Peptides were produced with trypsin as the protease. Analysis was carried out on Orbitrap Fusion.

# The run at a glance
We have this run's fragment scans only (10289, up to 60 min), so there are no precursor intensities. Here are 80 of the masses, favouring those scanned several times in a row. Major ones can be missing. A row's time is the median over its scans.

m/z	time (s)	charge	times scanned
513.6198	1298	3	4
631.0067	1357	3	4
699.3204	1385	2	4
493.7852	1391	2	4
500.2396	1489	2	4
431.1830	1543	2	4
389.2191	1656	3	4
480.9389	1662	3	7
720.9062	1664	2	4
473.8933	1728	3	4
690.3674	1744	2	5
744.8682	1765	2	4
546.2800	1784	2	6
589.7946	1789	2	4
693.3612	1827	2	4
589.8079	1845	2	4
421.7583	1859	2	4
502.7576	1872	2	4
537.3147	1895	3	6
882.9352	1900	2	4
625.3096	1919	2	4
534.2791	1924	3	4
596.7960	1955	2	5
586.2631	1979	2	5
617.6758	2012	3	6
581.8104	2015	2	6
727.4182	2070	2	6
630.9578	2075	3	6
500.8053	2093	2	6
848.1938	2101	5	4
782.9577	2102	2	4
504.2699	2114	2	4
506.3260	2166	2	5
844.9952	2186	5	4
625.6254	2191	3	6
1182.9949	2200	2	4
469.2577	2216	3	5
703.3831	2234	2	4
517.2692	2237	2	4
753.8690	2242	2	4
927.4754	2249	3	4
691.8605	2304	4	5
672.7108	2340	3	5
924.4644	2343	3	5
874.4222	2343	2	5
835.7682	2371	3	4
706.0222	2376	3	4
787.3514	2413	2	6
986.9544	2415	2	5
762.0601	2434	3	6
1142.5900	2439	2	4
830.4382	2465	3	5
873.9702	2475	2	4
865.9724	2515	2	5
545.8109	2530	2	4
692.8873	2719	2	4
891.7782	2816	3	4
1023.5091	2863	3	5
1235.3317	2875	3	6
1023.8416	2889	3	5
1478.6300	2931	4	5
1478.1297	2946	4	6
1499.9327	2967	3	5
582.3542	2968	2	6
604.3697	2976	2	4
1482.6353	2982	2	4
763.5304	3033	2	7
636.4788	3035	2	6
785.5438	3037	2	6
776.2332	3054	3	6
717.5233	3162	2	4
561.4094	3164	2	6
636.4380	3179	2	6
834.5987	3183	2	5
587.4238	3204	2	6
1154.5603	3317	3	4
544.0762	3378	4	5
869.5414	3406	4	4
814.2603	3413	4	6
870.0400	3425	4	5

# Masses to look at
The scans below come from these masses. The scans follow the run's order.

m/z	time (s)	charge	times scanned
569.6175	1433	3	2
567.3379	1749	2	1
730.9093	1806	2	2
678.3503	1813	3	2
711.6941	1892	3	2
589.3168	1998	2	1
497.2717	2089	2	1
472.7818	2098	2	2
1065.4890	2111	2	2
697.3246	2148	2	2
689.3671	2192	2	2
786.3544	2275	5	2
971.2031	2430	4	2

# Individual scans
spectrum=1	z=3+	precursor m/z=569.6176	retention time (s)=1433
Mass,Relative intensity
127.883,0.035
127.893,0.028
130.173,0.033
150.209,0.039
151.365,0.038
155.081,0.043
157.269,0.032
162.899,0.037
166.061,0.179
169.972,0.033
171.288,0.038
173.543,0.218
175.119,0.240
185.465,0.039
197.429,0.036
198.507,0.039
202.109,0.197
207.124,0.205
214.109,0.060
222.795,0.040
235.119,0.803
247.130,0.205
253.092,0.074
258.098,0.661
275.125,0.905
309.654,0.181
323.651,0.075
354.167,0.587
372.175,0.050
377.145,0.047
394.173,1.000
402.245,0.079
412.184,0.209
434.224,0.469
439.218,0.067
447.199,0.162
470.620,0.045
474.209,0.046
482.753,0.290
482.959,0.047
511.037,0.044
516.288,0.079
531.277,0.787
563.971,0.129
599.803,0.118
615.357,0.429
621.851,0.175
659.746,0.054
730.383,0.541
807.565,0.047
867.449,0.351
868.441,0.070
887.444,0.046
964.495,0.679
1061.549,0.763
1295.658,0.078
Candidates: {"HHHPHPPHDVNGVAR": "almost certain"}
Ions assigned: y1 = 175.119, int HP-CO = 207.124, int HP = 235.119, a2 = 247.130, int HD = 253.092, b2 = 275.125, b5 2+ = 323.651, b6 2+ = 372.175, b3-H2O = 394.173, y4 = 402.245, b3 = 412.184, y8 2+ = 434.224, int PPHD = 447.199, y9 2+ = 482.753, y5 = 516.288, y10 2+ = 531.277, y11 2+ = 599.803, y6 = 615.357, y7 = 730.383, y8 = 867.449, y9 = 964.495, y10 = 1061.549, y12 = 1295.658

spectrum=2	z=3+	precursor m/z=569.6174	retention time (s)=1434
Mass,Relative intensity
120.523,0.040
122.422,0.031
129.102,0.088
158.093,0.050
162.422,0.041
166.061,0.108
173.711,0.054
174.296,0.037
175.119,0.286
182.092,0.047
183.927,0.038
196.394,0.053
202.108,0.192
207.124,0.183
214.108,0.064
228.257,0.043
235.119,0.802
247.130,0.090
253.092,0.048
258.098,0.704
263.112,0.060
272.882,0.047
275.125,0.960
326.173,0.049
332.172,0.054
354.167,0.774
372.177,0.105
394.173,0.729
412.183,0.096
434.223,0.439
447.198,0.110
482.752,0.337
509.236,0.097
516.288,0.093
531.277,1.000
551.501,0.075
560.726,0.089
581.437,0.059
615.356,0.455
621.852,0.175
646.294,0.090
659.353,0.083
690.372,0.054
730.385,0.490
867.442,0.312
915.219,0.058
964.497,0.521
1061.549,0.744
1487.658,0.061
Same precursor as scan 1 and at about the same time. The peaks in common include that scan's y6, y7, y8, y8 2+, y9, y9 2+, y10 and y10 2+.
Candidates: {"HHHPHPPHDVNGVAR": "almost certain"}
Ions assigned: y1-NH3 = 158.093, y1 = 175.119, int HP-CO = 207.124, int HP = 235.119, a2 = 247.130, int HD = 253.092, b2 = 275.125, int PHP = 332.172, b6 2+ = 372.177, b3-H2O = 394.173, b3 = 412.183, y8 2+ = 434.223, int PPHD = 447.198, y9 2+ = 482.752, b4 = 509.236, y5 = 516.288, y10 2+ = 531.277, y6 = 615.356, b5 = 646.294, y7 = 730.385, y8 = 867.442, y9 = 964.497, y10 = 1061.549

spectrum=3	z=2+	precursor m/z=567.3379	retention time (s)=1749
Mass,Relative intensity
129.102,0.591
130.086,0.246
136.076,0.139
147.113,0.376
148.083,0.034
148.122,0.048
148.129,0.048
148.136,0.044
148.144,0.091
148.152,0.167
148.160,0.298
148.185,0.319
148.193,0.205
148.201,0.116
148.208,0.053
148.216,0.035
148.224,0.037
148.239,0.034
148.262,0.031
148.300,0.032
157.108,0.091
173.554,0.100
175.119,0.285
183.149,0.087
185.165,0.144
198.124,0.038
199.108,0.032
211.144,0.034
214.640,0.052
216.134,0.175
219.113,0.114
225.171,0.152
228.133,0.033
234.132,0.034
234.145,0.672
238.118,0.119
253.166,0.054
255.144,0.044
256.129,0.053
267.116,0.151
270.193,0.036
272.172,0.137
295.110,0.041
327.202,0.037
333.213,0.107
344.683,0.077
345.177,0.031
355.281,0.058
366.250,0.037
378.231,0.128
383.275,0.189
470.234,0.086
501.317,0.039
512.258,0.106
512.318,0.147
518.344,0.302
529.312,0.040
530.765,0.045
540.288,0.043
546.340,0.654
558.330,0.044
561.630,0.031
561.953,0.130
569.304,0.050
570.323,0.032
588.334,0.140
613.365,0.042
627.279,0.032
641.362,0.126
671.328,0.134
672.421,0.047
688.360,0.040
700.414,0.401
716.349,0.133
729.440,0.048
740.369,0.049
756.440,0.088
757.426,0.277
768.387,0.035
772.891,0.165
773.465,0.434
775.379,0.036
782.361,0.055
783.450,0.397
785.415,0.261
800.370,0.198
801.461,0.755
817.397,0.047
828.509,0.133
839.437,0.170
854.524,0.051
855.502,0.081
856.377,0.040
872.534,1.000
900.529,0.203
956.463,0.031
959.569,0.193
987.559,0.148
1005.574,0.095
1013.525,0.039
Candidates: {"RLLYPGTVSK": "almost certain"}
Ions assigned: y1-H2O = 129.102, y1-NH3 = 130.086, imm Y = 136.076, y1 = 147.113, y2-H2O = 216.134, y2 = 234.145, int PGT-H2O = 238.118, b2-NH3 = 253.166, int PGT = 256.129, b2 = 270.193, y3 = 333.213, int GTVS = 345.177, a3 = 355.281, b3-NH3 = 366.250, b3 = 383.275, a4 = 518.344, b4-NH3 = 529.312, b4 = 546.340, precursor-H2O 2+ = 558.330, y6-H2O = 570.323, y6 = 588.334, a6 = 672.421, b6 = 700.414, a7 = 773.465, b7-H2O = 783.450, b7 = 801.461, a8 = 872.534, b8 = 900.529, a9 = 959.569, b9 = 987.559
Apparently also in the isolation window: RLLEESGVEMERPR [z=3] - y1 = 175.119, y2 = 272.172, b4 = 512.318, b5 = 641.362, y5 = 688.360, b7 = 785.415, y6 = 817.397, b9 = 1013.525

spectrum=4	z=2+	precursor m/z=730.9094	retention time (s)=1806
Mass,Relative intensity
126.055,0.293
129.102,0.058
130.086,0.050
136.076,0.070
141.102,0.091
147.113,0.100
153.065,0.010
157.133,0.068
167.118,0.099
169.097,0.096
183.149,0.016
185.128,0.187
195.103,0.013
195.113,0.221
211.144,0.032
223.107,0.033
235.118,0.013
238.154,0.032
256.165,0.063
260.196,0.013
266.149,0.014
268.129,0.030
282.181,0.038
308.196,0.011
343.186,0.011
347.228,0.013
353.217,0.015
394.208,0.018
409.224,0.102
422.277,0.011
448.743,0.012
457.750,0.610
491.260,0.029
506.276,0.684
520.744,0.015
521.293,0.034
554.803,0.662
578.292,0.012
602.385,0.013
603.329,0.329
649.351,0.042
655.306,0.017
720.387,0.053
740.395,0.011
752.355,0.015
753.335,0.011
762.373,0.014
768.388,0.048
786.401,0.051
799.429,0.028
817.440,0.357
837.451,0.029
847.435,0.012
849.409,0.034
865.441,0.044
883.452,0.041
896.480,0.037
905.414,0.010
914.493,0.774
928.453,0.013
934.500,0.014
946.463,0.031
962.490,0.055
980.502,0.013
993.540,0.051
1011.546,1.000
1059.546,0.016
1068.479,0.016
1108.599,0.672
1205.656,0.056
Candidates: {"LAAPPPPPAQSSSLK": "almost certain"}
Ions assigned: y1-H2O = 129.102, y1-NH3 = 130.086, int AP-CO = 141.102, y1 = 147.113, a2 = 157.133, b2-H2O = 167.118, int AP = 169.097, b2 = 185.128, int PP = 195.113, b3-H2O = 238.154, b3 = 256.165, y2 = 260.196, int APP = 266.149, y3 = 347.228, b4 = 353.217, int PPAQ = 394.208, y8 2+ = 409.224, y9-H2O 2+ = 448.743, y9 2+ = 457.750, int PPPAQ = 491.260, y10 2+ = 506.276, y5 = 521.293, y11 2+ = 554.803, int PPPAQS = 578.292, y12 2+ = 603.329, y6 = 649.351, y7 = 720.387, y8-H2O = 799.429, y8 = 817.440, y9-H2O = 896.480, y9 = 914.493, y10-H2O = 993.540, y10 = 1011.546, y11 = 1108.599, y12 = 1205.656

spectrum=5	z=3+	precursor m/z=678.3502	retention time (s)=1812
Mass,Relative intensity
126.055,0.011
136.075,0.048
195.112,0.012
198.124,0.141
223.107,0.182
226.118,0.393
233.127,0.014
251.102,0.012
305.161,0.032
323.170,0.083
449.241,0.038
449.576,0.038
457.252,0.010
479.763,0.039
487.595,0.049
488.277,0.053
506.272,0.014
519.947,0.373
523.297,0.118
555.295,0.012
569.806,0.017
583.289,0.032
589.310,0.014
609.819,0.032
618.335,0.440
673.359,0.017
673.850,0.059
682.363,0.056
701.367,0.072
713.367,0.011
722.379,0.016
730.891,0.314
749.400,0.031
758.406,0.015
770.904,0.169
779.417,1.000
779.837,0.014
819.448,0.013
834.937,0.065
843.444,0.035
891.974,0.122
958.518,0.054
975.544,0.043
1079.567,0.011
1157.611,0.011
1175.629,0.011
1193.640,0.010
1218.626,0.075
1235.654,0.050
Candidates: {"SYPQPPQPYPAQRPPGPR": "almost certain"}
Ions assigned: imm Y = 136.075, int PP = 195.112, int PQ-CO = 198.124, a2 = 223.107, int PQ = 226.118, b2 = 251.102, int PQP = 323.170, y9-NH3 2+ = 479.763, y9 2+ = 488.277, y5-NH3 = 506.272, y5 = 523.297, y10 2+ = 569.806, int PPQPY = 583.289, y11-NH3 2+ = 609.819, y11 2+ = 618.335, y12-NH3 2+ = 673.850, y12 2+ = 682.363, int PYPAQR = 713.367, y13-NH3 2+ = 722.379, y13 2+ = 730.891, y14-NH3 2+ = 770.904, y14 2+ = 779.417, y15-NH3 2+ = 834.937, y15 2+ = 843.444, y16 2+ = 891.974, y9-NH3 = 958.518, y9 = 975.544, y11-NH3 = 1218.626, y11 = 1235.654

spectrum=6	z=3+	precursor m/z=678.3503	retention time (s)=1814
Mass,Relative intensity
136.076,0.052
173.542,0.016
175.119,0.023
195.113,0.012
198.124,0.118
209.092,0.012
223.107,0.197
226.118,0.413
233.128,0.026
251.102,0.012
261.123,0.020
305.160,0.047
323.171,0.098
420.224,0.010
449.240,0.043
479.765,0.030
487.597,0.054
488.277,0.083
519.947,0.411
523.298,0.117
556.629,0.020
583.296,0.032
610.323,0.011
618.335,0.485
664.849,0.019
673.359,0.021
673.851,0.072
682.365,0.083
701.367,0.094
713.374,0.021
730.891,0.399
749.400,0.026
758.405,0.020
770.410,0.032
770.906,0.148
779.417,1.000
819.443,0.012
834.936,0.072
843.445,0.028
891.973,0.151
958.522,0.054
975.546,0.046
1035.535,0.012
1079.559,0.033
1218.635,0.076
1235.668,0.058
Same precursor as scan 5 and at about the same time. Shared peaks include that scan's y9 2+, y11, y11 2+, y12 2+, y13 2+, y14 2+, y15 2+ and y16 2+.
Candidates: {"SYPQPPQPYPAQRPPGPR": "almost certain"}
Ions assigned: imm Y = 136.076, y1 = 175.119, int PP = 195.113, int PQ-CO = 198.124, a2 = 223.107, int PQ = 226.118, int YP-CO = 233.128, b2 = 251.102, int YP = 261.123, int PQP = 323.171, int PQPP = 420.224, y9-NH3 2+ = 479.765, y9 2+ = 488.277, y5 = 523.298, y11 2+ = 618.335, y12-NH3 2+ = 673.851, y12 2+ = 682.365, int PYPAQR = 713.374, y13 2+ = 730.891, y14-NH3 2+ = 770.906, y14 2+ = 779.417, y15-NH3 2+ = 834.936, y15 2+ = 843.445, y16 2+ = 891.973, y9-NH3 = 958.522, y9 = 975.546, y11-NH3 = 1218.635, y11 = 1235.668

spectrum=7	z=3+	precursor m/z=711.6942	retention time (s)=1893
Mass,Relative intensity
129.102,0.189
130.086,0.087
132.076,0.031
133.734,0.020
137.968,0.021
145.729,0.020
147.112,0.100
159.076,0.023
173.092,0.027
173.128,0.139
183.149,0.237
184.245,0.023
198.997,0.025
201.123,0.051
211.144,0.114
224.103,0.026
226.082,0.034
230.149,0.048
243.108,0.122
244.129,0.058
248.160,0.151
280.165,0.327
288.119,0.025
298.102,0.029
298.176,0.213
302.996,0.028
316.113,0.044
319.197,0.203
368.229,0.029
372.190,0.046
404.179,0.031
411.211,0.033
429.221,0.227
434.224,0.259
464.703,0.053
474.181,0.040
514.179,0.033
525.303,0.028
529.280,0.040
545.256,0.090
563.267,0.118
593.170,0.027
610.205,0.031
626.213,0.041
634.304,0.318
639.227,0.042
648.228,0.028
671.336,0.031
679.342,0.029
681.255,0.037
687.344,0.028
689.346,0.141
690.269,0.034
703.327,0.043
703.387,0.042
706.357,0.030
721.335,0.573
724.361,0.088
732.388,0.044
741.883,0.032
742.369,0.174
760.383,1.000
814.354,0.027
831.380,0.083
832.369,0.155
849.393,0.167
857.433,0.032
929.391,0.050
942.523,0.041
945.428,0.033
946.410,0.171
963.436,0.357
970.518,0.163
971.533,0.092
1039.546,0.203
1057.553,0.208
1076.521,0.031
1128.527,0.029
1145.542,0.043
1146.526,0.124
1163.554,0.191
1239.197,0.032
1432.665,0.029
Candidates: {"KDLSSTGAPLSLNQSAEDATK": "almost certain"}
Ions assigned: y1-H2O = 129.102, y1-NH3 = 130.086, y1 = 147.112, int TG = 159.076, int AT = 173.092, int LS-CO = 173.128, int PL-CO = 183.149, int LS = 201.123, int PL = 211.144, y2-H2O = 230.149, int NQ = 243.108, b2 = 244.129, y2 = 248.160, int PLS-H2O = 280.165, int SAE = 288.119, int AED-H2O = 298.102, int PLS = 298.176, int AED = 316.113, y3 = 319.197, b9 2+ = 429.221, y4 = 434.224, int PLSLN = 525.303, b11 2+ = 529.280, y5-H2O = 545.256, y5 = 563.267, y6 = 634.304, b7-H2O = 671.336, y13 2+ = 687.344, b7 = 689.346, y7-H2O = 703.327, y7 = 721.335, a8 = 732.388, b8-H2O = 742.369, b8 = 760.383, y8-H2O = 831.380, y8-NH3 = 832.369, y8 = 849.393, b9 = 857.433, a10 = 942.523, y9-H2O = 945.428, y9-NH3 = 946.410, y9 = 963.436, b10 = 970.518, b11-H2O = 1039.546, b11 = 1057.553, y10 = 1076.521, y11-H2O = 1145.542, y11-NH3 = 1146.526, y11 = 1163.554

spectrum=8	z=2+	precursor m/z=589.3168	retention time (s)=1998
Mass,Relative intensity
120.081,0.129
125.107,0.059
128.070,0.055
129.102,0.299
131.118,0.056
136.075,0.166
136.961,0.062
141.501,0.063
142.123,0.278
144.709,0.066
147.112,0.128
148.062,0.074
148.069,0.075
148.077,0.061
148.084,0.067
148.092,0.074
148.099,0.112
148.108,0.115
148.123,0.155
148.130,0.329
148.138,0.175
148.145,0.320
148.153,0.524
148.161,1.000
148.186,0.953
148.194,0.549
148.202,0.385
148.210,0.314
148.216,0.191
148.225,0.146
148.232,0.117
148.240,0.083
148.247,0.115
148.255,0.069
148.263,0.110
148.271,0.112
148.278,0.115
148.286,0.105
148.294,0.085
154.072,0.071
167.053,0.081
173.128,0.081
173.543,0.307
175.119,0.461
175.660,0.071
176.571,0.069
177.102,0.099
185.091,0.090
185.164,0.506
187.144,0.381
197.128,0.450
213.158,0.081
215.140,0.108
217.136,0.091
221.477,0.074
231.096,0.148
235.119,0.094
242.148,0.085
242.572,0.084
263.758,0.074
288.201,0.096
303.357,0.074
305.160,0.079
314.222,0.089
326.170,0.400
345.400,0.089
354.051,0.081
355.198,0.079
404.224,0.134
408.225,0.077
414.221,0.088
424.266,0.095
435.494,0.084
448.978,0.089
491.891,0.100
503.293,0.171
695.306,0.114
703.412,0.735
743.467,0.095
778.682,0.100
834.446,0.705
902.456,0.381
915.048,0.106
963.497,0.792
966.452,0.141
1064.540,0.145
Candidates: {"LTEMLSVQTR": "almost certain"}
Ions assigned: y1 = 175.119, a2 = 187.144, b2-H2O = 197.128, b2 = 215.140, b3-H2O = 326.170, y3 = 404.224, y4 = 503.293, y6 = 703.412, y7 = 834.446, b8 = 902.456, y8 = 963.497, y9 = 1064.540

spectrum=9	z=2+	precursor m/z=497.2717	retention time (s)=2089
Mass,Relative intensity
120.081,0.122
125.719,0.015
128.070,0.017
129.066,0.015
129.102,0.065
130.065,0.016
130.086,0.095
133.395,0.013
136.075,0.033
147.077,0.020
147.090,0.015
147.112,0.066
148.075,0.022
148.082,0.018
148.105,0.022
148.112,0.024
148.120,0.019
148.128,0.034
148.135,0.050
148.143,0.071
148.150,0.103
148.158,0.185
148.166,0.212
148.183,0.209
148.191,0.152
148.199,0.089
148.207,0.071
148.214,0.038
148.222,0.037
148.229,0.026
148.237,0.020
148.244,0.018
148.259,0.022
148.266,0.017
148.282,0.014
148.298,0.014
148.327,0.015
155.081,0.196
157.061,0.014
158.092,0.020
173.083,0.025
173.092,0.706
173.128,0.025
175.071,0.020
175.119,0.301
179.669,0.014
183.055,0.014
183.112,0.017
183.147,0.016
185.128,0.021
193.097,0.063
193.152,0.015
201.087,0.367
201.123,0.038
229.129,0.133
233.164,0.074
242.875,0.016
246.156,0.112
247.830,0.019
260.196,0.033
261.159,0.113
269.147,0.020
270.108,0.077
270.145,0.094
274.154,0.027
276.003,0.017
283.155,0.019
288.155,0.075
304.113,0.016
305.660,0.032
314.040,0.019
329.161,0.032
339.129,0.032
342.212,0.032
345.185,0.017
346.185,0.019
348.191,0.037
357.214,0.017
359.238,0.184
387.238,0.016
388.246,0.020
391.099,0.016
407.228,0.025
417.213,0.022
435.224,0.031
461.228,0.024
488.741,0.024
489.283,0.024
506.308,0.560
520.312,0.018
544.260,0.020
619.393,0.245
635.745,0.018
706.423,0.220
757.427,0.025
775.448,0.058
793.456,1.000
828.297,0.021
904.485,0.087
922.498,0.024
Candidates: {"AESSLFLAR": "almost certain"}
Ions assigned: imm F = 120.081, int SS-CO = 147.077, int SS-H2O = 157.061, y1-NH3 = 158.092, a2 = 173.092, int SL-CO = 173.128, int SS = 175.071, y1 = 175.119, int SL-H2O = 183.112, int LA = 185.128, b2 = 201.087, int SL = 201.123, y2-NH3 = 229.129, int LF-CO = 233.164, y2 = 246.156, int LF = 261.159, b3-H2O = 270.108, int SSL-H2O = 270.145, int SSL = 288.155, int ESS = 304.113, y3-NH3 = 342.212, int SLF = 348.191, y3 = 359.238, int SSLF = 435.224, y4-NH3 = 489.283, y4 = 506.308, y5 = 619.393, y6 = 706.423, y7-H2O = 775.448, y7 = 793.456, y8-H2O = 904.485, y8 = 922.498

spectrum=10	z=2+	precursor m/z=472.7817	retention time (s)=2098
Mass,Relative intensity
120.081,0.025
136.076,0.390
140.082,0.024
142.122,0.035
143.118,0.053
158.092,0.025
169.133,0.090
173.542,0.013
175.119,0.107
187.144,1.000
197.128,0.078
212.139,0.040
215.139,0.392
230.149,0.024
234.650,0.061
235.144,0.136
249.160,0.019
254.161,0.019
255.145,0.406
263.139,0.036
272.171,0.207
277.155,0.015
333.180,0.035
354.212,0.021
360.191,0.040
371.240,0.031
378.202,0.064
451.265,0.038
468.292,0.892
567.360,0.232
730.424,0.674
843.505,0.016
Candidates: {"TLYVPVPR": "almost certain"}
Ions assigned: imm Y = 136.076, y1-NH3 = 158.092, y1 = 175.119, a2 = 187.144, b2-H2O = 197.128, b2 = 215.139, y4 2+ = 234.650, int YV-CO = 235.144, int LY-CO = 249.160, y2-H2O = 254.161, y2-NH3 = 255.145, int YV = 263.139, y2 = 272.171, int LY = 277.155, y3-NH3 = 354.212, b3-H2O = 360.191, y3 = 371.240, b3 = 378.202, y4-NH3 = 451.265, y4 = 468.292, y5 = 567.360, y6 = 730.424, y7 = 843.505

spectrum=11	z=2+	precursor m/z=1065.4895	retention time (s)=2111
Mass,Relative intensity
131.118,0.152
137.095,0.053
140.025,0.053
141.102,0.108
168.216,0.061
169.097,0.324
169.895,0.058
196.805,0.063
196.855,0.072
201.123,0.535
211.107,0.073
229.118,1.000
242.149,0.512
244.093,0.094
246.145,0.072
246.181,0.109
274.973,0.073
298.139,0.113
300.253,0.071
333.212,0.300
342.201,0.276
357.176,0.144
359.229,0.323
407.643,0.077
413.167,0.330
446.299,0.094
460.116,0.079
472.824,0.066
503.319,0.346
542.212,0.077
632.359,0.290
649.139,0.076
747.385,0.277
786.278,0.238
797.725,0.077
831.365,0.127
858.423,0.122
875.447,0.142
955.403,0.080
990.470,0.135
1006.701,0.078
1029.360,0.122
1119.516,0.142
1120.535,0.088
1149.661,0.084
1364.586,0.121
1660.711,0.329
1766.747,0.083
Candidates: {"IDIQPAEDEEDQDEGLSVK": "almost certain"}
Ions assigned: int PA-CO = 141.102, int PA = 169.097, a2 = 201.123, b2-H2O = 211.107, b2 = 229.118, int IQ = 242.149, int DQ = 244.093, y2 = 246.181, int PAE = 298.139, y3 = 333.212, b3 = 342.201, int DIQ = 357.176, int PAED = 413.167, y4 = 446.299, y5 = 503.319, y6 = 632.359, y7 = 747.385, y8-NH3 = 858.423, y8 = 875.447, y9 = 990.470, y10 = 1119.516, y15 = 1660.711

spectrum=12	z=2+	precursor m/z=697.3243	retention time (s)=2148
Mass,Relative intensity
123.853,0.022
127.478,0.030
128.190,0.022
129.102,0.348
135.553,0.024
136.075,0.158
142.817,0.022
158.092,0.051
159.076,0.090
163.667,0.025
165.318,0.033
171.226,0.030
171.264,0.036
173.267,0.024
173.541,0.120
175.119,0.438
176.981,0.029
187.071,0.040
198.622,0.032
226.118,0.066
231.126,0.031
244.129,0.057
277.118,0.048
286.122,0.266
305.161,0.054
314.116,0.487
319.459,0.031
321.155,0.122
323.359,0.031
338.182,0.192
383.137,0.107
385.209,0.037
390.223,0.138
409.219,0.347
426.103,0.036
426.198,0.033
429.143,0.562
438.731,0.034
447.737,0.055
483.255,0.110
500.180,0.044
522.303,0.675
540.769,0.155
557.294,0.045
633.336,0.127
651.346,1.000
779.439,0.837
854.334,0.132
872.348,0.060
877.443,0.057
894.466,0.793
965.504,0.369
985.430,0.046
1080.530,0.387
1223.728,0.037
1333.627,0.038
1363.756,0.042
Candidates: {"C[+39.9949]GLDADKELAYR": "more likely than not"}
Ions assigned: imm Y = 136.075, y1-NH3 = 158.092, int DA-CO = 159.076, y1 = 175.119, int DA = 187.071, int DK = 244.129, a3 = 286.122, b3 = 314.116, y2-NH3 = 321.155, y2 = 338.182, y6 2+ = 390.223, y3 = 409.219, b4 = 429.143, y7-H2O 2+ = 438.731, y7 2+ = 447.737, y8 2+ = 483.255, b5 = 500.180, y4 = 522.303, y9 2+ = 540.769, y5-H2O = 633.336, y5 = 651.346, y6 = 779.439, b8-H2O = 854.334, b8 = 872.348, y7-NH3 = 877.443, y7 = 894.466, y8 = 965.504, b9 = 985.430, y9 = 1080.530

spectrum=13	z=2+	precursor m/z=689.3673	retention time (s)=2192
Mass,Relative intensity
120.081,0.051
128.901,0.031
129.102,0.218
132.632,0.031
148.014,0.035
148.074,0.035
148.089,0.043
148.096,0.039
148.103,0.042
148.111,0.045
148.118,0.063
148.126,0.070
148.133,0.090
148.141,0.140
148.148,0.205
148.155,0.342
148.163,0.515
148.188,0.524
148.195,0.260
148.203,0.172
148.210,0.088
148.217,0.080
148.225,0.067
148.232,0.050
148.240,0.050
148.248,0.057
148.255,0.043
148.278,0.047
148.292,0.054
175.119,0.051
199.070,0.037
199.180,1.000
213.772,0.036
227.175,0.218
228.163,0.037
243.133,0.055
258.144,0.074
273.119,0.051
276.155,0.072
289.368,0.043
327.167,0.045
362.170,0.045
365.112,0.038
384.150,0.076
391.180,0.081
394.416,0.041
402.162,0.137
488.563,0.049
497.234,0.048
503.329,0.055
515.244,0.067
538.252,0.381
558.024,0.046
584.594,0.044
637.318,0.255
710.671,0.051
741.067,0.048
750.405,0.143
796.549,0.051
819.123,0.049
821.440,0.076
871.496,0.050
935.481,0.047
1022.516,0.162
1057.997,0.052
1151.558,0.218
Candidates: {"LIESNAIVFDEK": "almost certain"}
Ions assigned: imm F = 120.081, y1-H2O = 129.102, a2 = 199.180, b2 = 227.175, y2-H2O = 258.144, int SNA = 273.119, y2 = 276.155, int VFD = 362.170, y3 = 391.180, int ESNA = 402.162, y4 = 538.252, y5 = 637.318, y6 = 750.405, y7 = 821.440, y8 = 935.481, y9 = 1022.516, y10 = 1151.558

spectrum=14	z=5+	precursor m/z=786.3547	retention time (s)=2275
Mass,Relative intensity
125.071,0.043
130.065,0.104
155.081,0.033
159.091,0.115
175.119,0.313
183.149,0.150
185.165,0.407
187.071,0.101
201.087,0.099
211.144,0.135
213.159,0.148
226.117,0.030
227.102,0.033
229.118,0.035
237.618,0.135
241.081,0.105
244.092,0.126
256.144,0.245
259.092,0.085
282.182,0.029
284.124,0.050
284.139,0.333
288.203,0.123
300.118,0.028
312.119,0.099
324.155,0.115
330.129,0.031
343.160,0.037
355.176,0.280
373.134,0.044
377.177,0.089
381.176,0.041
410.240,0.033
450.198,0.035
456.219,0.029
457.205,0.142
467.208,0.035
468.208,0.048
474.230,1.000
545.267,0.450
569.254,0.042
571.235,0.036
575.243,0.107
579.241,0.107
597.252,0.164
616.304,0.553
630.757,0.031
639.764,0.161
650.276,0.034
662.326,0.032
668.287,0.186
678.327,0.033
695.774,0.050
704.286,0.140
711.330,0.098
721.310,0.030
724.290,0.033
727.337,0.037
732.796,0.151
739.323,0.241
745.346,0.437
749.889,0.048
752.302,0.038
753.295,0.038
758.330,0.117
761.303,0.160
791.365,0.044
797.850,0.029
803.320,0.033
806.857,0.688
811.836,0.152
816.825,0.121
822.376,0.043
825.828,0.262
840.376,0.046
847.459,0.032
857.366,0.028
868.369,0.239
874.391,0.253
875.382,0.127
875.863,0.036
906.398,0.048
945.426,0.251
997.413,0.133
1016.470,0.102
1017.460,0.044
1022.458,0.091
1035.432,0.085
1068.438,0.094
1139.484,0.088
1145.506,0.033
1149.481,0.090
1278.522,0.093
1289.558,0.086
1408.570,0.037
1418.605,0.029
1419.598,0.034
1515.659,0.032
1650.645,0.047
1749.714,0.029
Candidates: {"VIPLAQDHEDENEEGGEVPWAPPEGSEAAEEAAPSDR": "highly likely"}
Ions assigned: imm W = 159.091, y1 = 175.119, int IP-CO = 183.149, a2 = 185.165, int EG = 187.071, int EA = 201.087, int IP = 211.144, b2 = 213.159, int PE = 227.102, int EV = 229.118, y4 2+ = 237.618, int EE-H2O = 241.081, int QD = 244.092, int PW-CO = 256.144, int EE = 259.092, int PLA = 282.182, int PEG = 284.124, int PW = 284.139, int PSD = 300.118, int AEE-H2O = 312.119, int PPE = 324.155, int AEE = 330.129, int GGEV = 343.160, int PWA = 355.176, int ENE = 373.134, y3 = 377.177, int PPEG = 381.176, int PLAQ = 410.240, y4-H2O = 456.219, y4-NH3 = 457.205, int PPEGS = 468.208, y4 = 474.230, y5 = 545.267, int PEGSEA = 571.235, int PPEGSE = 597.252, y6 = 616.304, int PLAQDH = 662.326, int PWAPPE = 678.327, y7-H2O = 727.337, y7 = 745.346, y15 2+ = 758.330, y16-H2O 2+ = 797.850, y16 2+ = 806.857, y8-NH3 = 857.366, y8 = 874.391, y9 = 945.426, y10 = 1016.470, y11 = 1145.506, y13 = 1289.558, y14 = 1418.605, y14 iso1 = 1419.598, y15 = 1515.659

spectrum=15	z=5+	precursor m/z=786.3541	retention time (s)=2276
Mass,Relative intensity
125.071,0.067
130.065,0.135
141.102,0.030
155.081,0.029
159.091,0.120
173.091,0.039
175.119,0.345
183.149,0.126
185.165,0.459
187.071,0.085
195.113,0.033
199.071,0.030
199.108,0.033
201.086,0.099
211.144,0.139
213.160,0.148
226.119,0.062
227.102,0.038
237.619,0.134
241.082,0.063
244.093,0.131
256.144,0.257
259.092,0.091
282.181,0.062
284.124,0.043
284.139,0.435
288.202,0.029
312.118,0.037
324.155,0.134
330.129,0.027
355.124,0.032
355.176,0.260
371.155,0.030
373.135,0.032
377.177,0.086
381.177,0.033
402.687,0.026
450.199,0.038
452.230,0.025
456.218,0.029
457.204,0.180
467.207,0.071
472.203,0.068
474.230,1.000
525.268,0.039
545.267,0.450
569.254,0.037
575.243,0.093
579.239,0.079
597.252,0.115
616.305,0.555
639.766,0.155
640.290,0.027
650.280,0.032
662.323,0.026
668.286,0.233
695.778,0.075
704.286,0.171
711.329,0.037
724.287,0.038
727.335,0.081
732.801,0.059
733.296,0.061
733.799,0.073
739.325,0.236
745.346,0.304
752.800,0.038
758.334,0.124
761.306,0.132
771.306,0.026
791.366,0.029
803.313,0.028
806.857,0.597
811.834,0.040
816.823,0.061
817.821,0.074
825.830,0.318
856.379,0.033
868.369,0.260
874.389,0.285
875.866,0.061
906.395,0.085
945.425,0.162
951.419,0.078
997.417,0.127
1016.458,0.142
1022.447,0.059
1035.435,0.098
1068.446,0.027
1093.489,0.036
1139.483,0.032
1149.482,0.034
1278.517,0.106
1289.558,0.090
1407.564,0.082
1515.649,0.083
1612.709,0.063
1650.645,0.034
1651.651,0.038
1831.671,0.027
The same precursor as scan 14 and at about the same time. Recurring here: that scan's y7, y8, y9, y10, y13, y15, y15 2+ and y16 2+.
Candidates: {"VIPLAQDHEDENEEGGEVPWAPPEGSEAAEEAAPSDR": "highly likely"}
Ions assigned: imm W = 159.091, int EA-CO = 173.091, y1 = 175.119, int IP-CO = 183.149, a2 = 185.165, int EG = 187.071, int PP = 195.113, int PE-CO = 199.108, int EA = 201.086, int IP = 211.144, b2 = 213.160, int PE = 227.102, y4 2+ = 237.619, int EE-H2O = 241.082, int QD = 244.093, int PW-CO = 256.144, int EE = 259.092, int PLA = 282.181, int PEG = 284.124, int PW = 284.139, int AEE-H2O = 312.118, int PPE = 324.155, int AEE = 330.129, int ENE-H2O = 355.124, int PWA = 355.176, int PEGS = 371.155, int ENE = 373.135, y3 = 377.177, int PPEG = 381.177, int PWAP = 452.230, y4-H2O = 456.218, y4-NH3 = 457.204, y4 = 474.230, int PLAQD = 525.268, y5 = 545.267, int PPEGSE = 597.252, y6 = 616.305, int PLAQDH = 662.323, y7-H2O = 727.335, y7 = 745.346, y15 2+ = 758.334, y16 2+ = 806.857, y8-H2O = 856.379, y8 = 874.389, y9 = 945.425, y10 = 1016.458, y13 = 1289.558, y15 = 1515.649, y16 = 1612.709

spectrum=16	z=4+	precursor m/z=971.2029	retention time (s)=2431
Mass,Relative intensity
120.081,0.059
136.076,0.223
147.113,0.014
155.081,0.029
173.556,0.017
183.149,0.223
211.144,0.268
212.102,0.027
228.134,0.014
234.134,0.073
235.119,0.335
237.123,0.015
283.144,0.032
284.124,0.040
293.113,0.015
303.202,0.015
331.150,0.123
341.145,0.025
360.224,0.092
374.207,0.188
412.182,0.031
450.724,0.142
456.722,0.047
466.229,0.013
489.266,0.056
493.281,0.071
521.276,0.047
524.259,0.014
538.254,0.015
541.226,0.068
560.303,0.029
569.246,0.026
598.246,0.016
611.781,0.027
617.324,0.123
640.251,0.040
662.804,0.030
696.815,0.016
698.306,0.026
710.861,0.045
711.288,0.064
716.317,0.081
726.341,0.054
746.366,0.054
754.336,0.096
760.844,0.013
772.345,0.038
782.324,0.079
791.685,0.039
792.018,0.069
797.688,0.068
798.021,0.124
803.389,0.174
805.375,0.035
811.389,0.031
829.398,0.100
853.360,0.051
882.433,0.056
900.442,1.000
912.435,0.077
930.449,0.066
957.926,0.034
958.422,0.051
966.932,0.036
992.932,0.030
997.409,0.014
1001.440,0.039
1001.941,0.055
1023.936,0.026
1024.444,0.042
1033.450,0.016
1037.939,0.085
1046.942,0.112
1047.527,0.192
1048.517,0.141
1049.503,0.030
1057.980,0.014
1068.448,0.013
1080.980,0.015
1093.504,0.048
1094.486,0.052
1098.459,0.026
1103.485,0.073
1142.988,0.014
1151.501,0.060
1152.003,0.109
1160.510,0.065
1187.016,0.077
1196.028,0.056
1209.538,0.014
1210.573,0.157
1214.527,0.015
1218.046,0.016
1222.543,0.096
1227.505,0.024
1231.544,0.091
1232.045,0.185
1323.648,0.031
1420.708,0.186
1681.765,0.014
Candidates: {"HPNYGFITYETSQAAHDC[+57.0215]LNAAPLYFPGEGAEGGVK": "almost certain"}
Ions assigned: imm F = 120.081, imm Y = 136.076, y1 = 147.113, int PG = 155.081, int PL-CO = 183.149, int PL = 211.144, int PN = 212.102, int LN = 228.134, b2 = 235.119, int PGE = 284.124, int YE = 293.113, y3 = 303.202, b3-H2O = 331.150, int PGEG = 341.145, y4 = 360.224, int PLY = 374.207, int PGEGA = 412.182, y10 2+ = 450.724, b8-H2O 2+ = 456.722, y5 = 489.266, int PLYF = 521.276, y11 2+ = 524.259, b9-H2O 2+ = 538.254, int PGEGAE = 541.226, y6 = 560.303, b5 = 569.246, b10 2+ = 611.781, y7 = 617.324, b12-H2O 2+ = 696.815, y14 2+ = 710.861, b6 = 716.317, y8 = 746.366, b13-H2O 2+ = 760.844, b21 3+ = 797.688, b21 3+ iso1 = 798.021, y9 = 803.389, b14 2+ = 805.375, b7-H2O = 811.389, b7 = 829.398, y10-H2O = 882.433, y10 = 900.442, b8-H2O = 912.435, b8 = 930.449, b17-H2O 2+ = 957.926, b17-NH3 2+ = 958.422, b17 2+ = 966.932, b18-H2O 2+ = 1037.939, b18 2+ = 1046.942, b9 = 1093.504, b19-H2O 2+ = 1094.486, b19 2+ = 1103.485, b20-H2O 2+ = 1151.501, b20-NH3 2+ = 1152.003, b20 2+ = 1160.510, b21-H2O 2+ = 1187.016, b21 2+ = 1196.028, y12 = 1210.573, b10 = 1222.543, b22 2+ = 1231.544, b22 2+ iso1 = 1232.045, y13 = 1323.648, y14 = 1420.708

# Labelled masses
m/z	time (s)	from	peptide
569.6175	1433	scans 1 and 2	HHHPHPPHDVNGVAR
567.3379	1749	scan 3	RLLYPGTVSK
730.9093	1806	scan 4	LAAPPPPPAQSSSLK
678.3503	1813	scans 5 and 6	SYPQPPQPYPAQRPPGPR
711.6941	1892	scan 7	KDLSSTGAPLSLNQSAEDATK
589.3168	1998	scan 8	LTEMLSVQTR
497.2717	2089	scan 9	AESSLFLAR
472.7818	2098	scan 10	TLYVPVPR
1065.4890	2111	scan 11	IDIQPAEDEEDQDEGLSVK
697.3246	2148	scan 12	C[+39.9949]GLDADKELAYR (uncertain)
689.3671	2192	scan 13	LIESNAIVFDEK
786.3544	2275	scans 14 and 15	VIPLAQDHEDENEEGGEVPWAPPEGSEAAEEAAPSDR
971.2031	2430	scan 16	HPNYGFITYETSQAAHDC[+57.0215]LNAAPLYFPGEGAEGGVK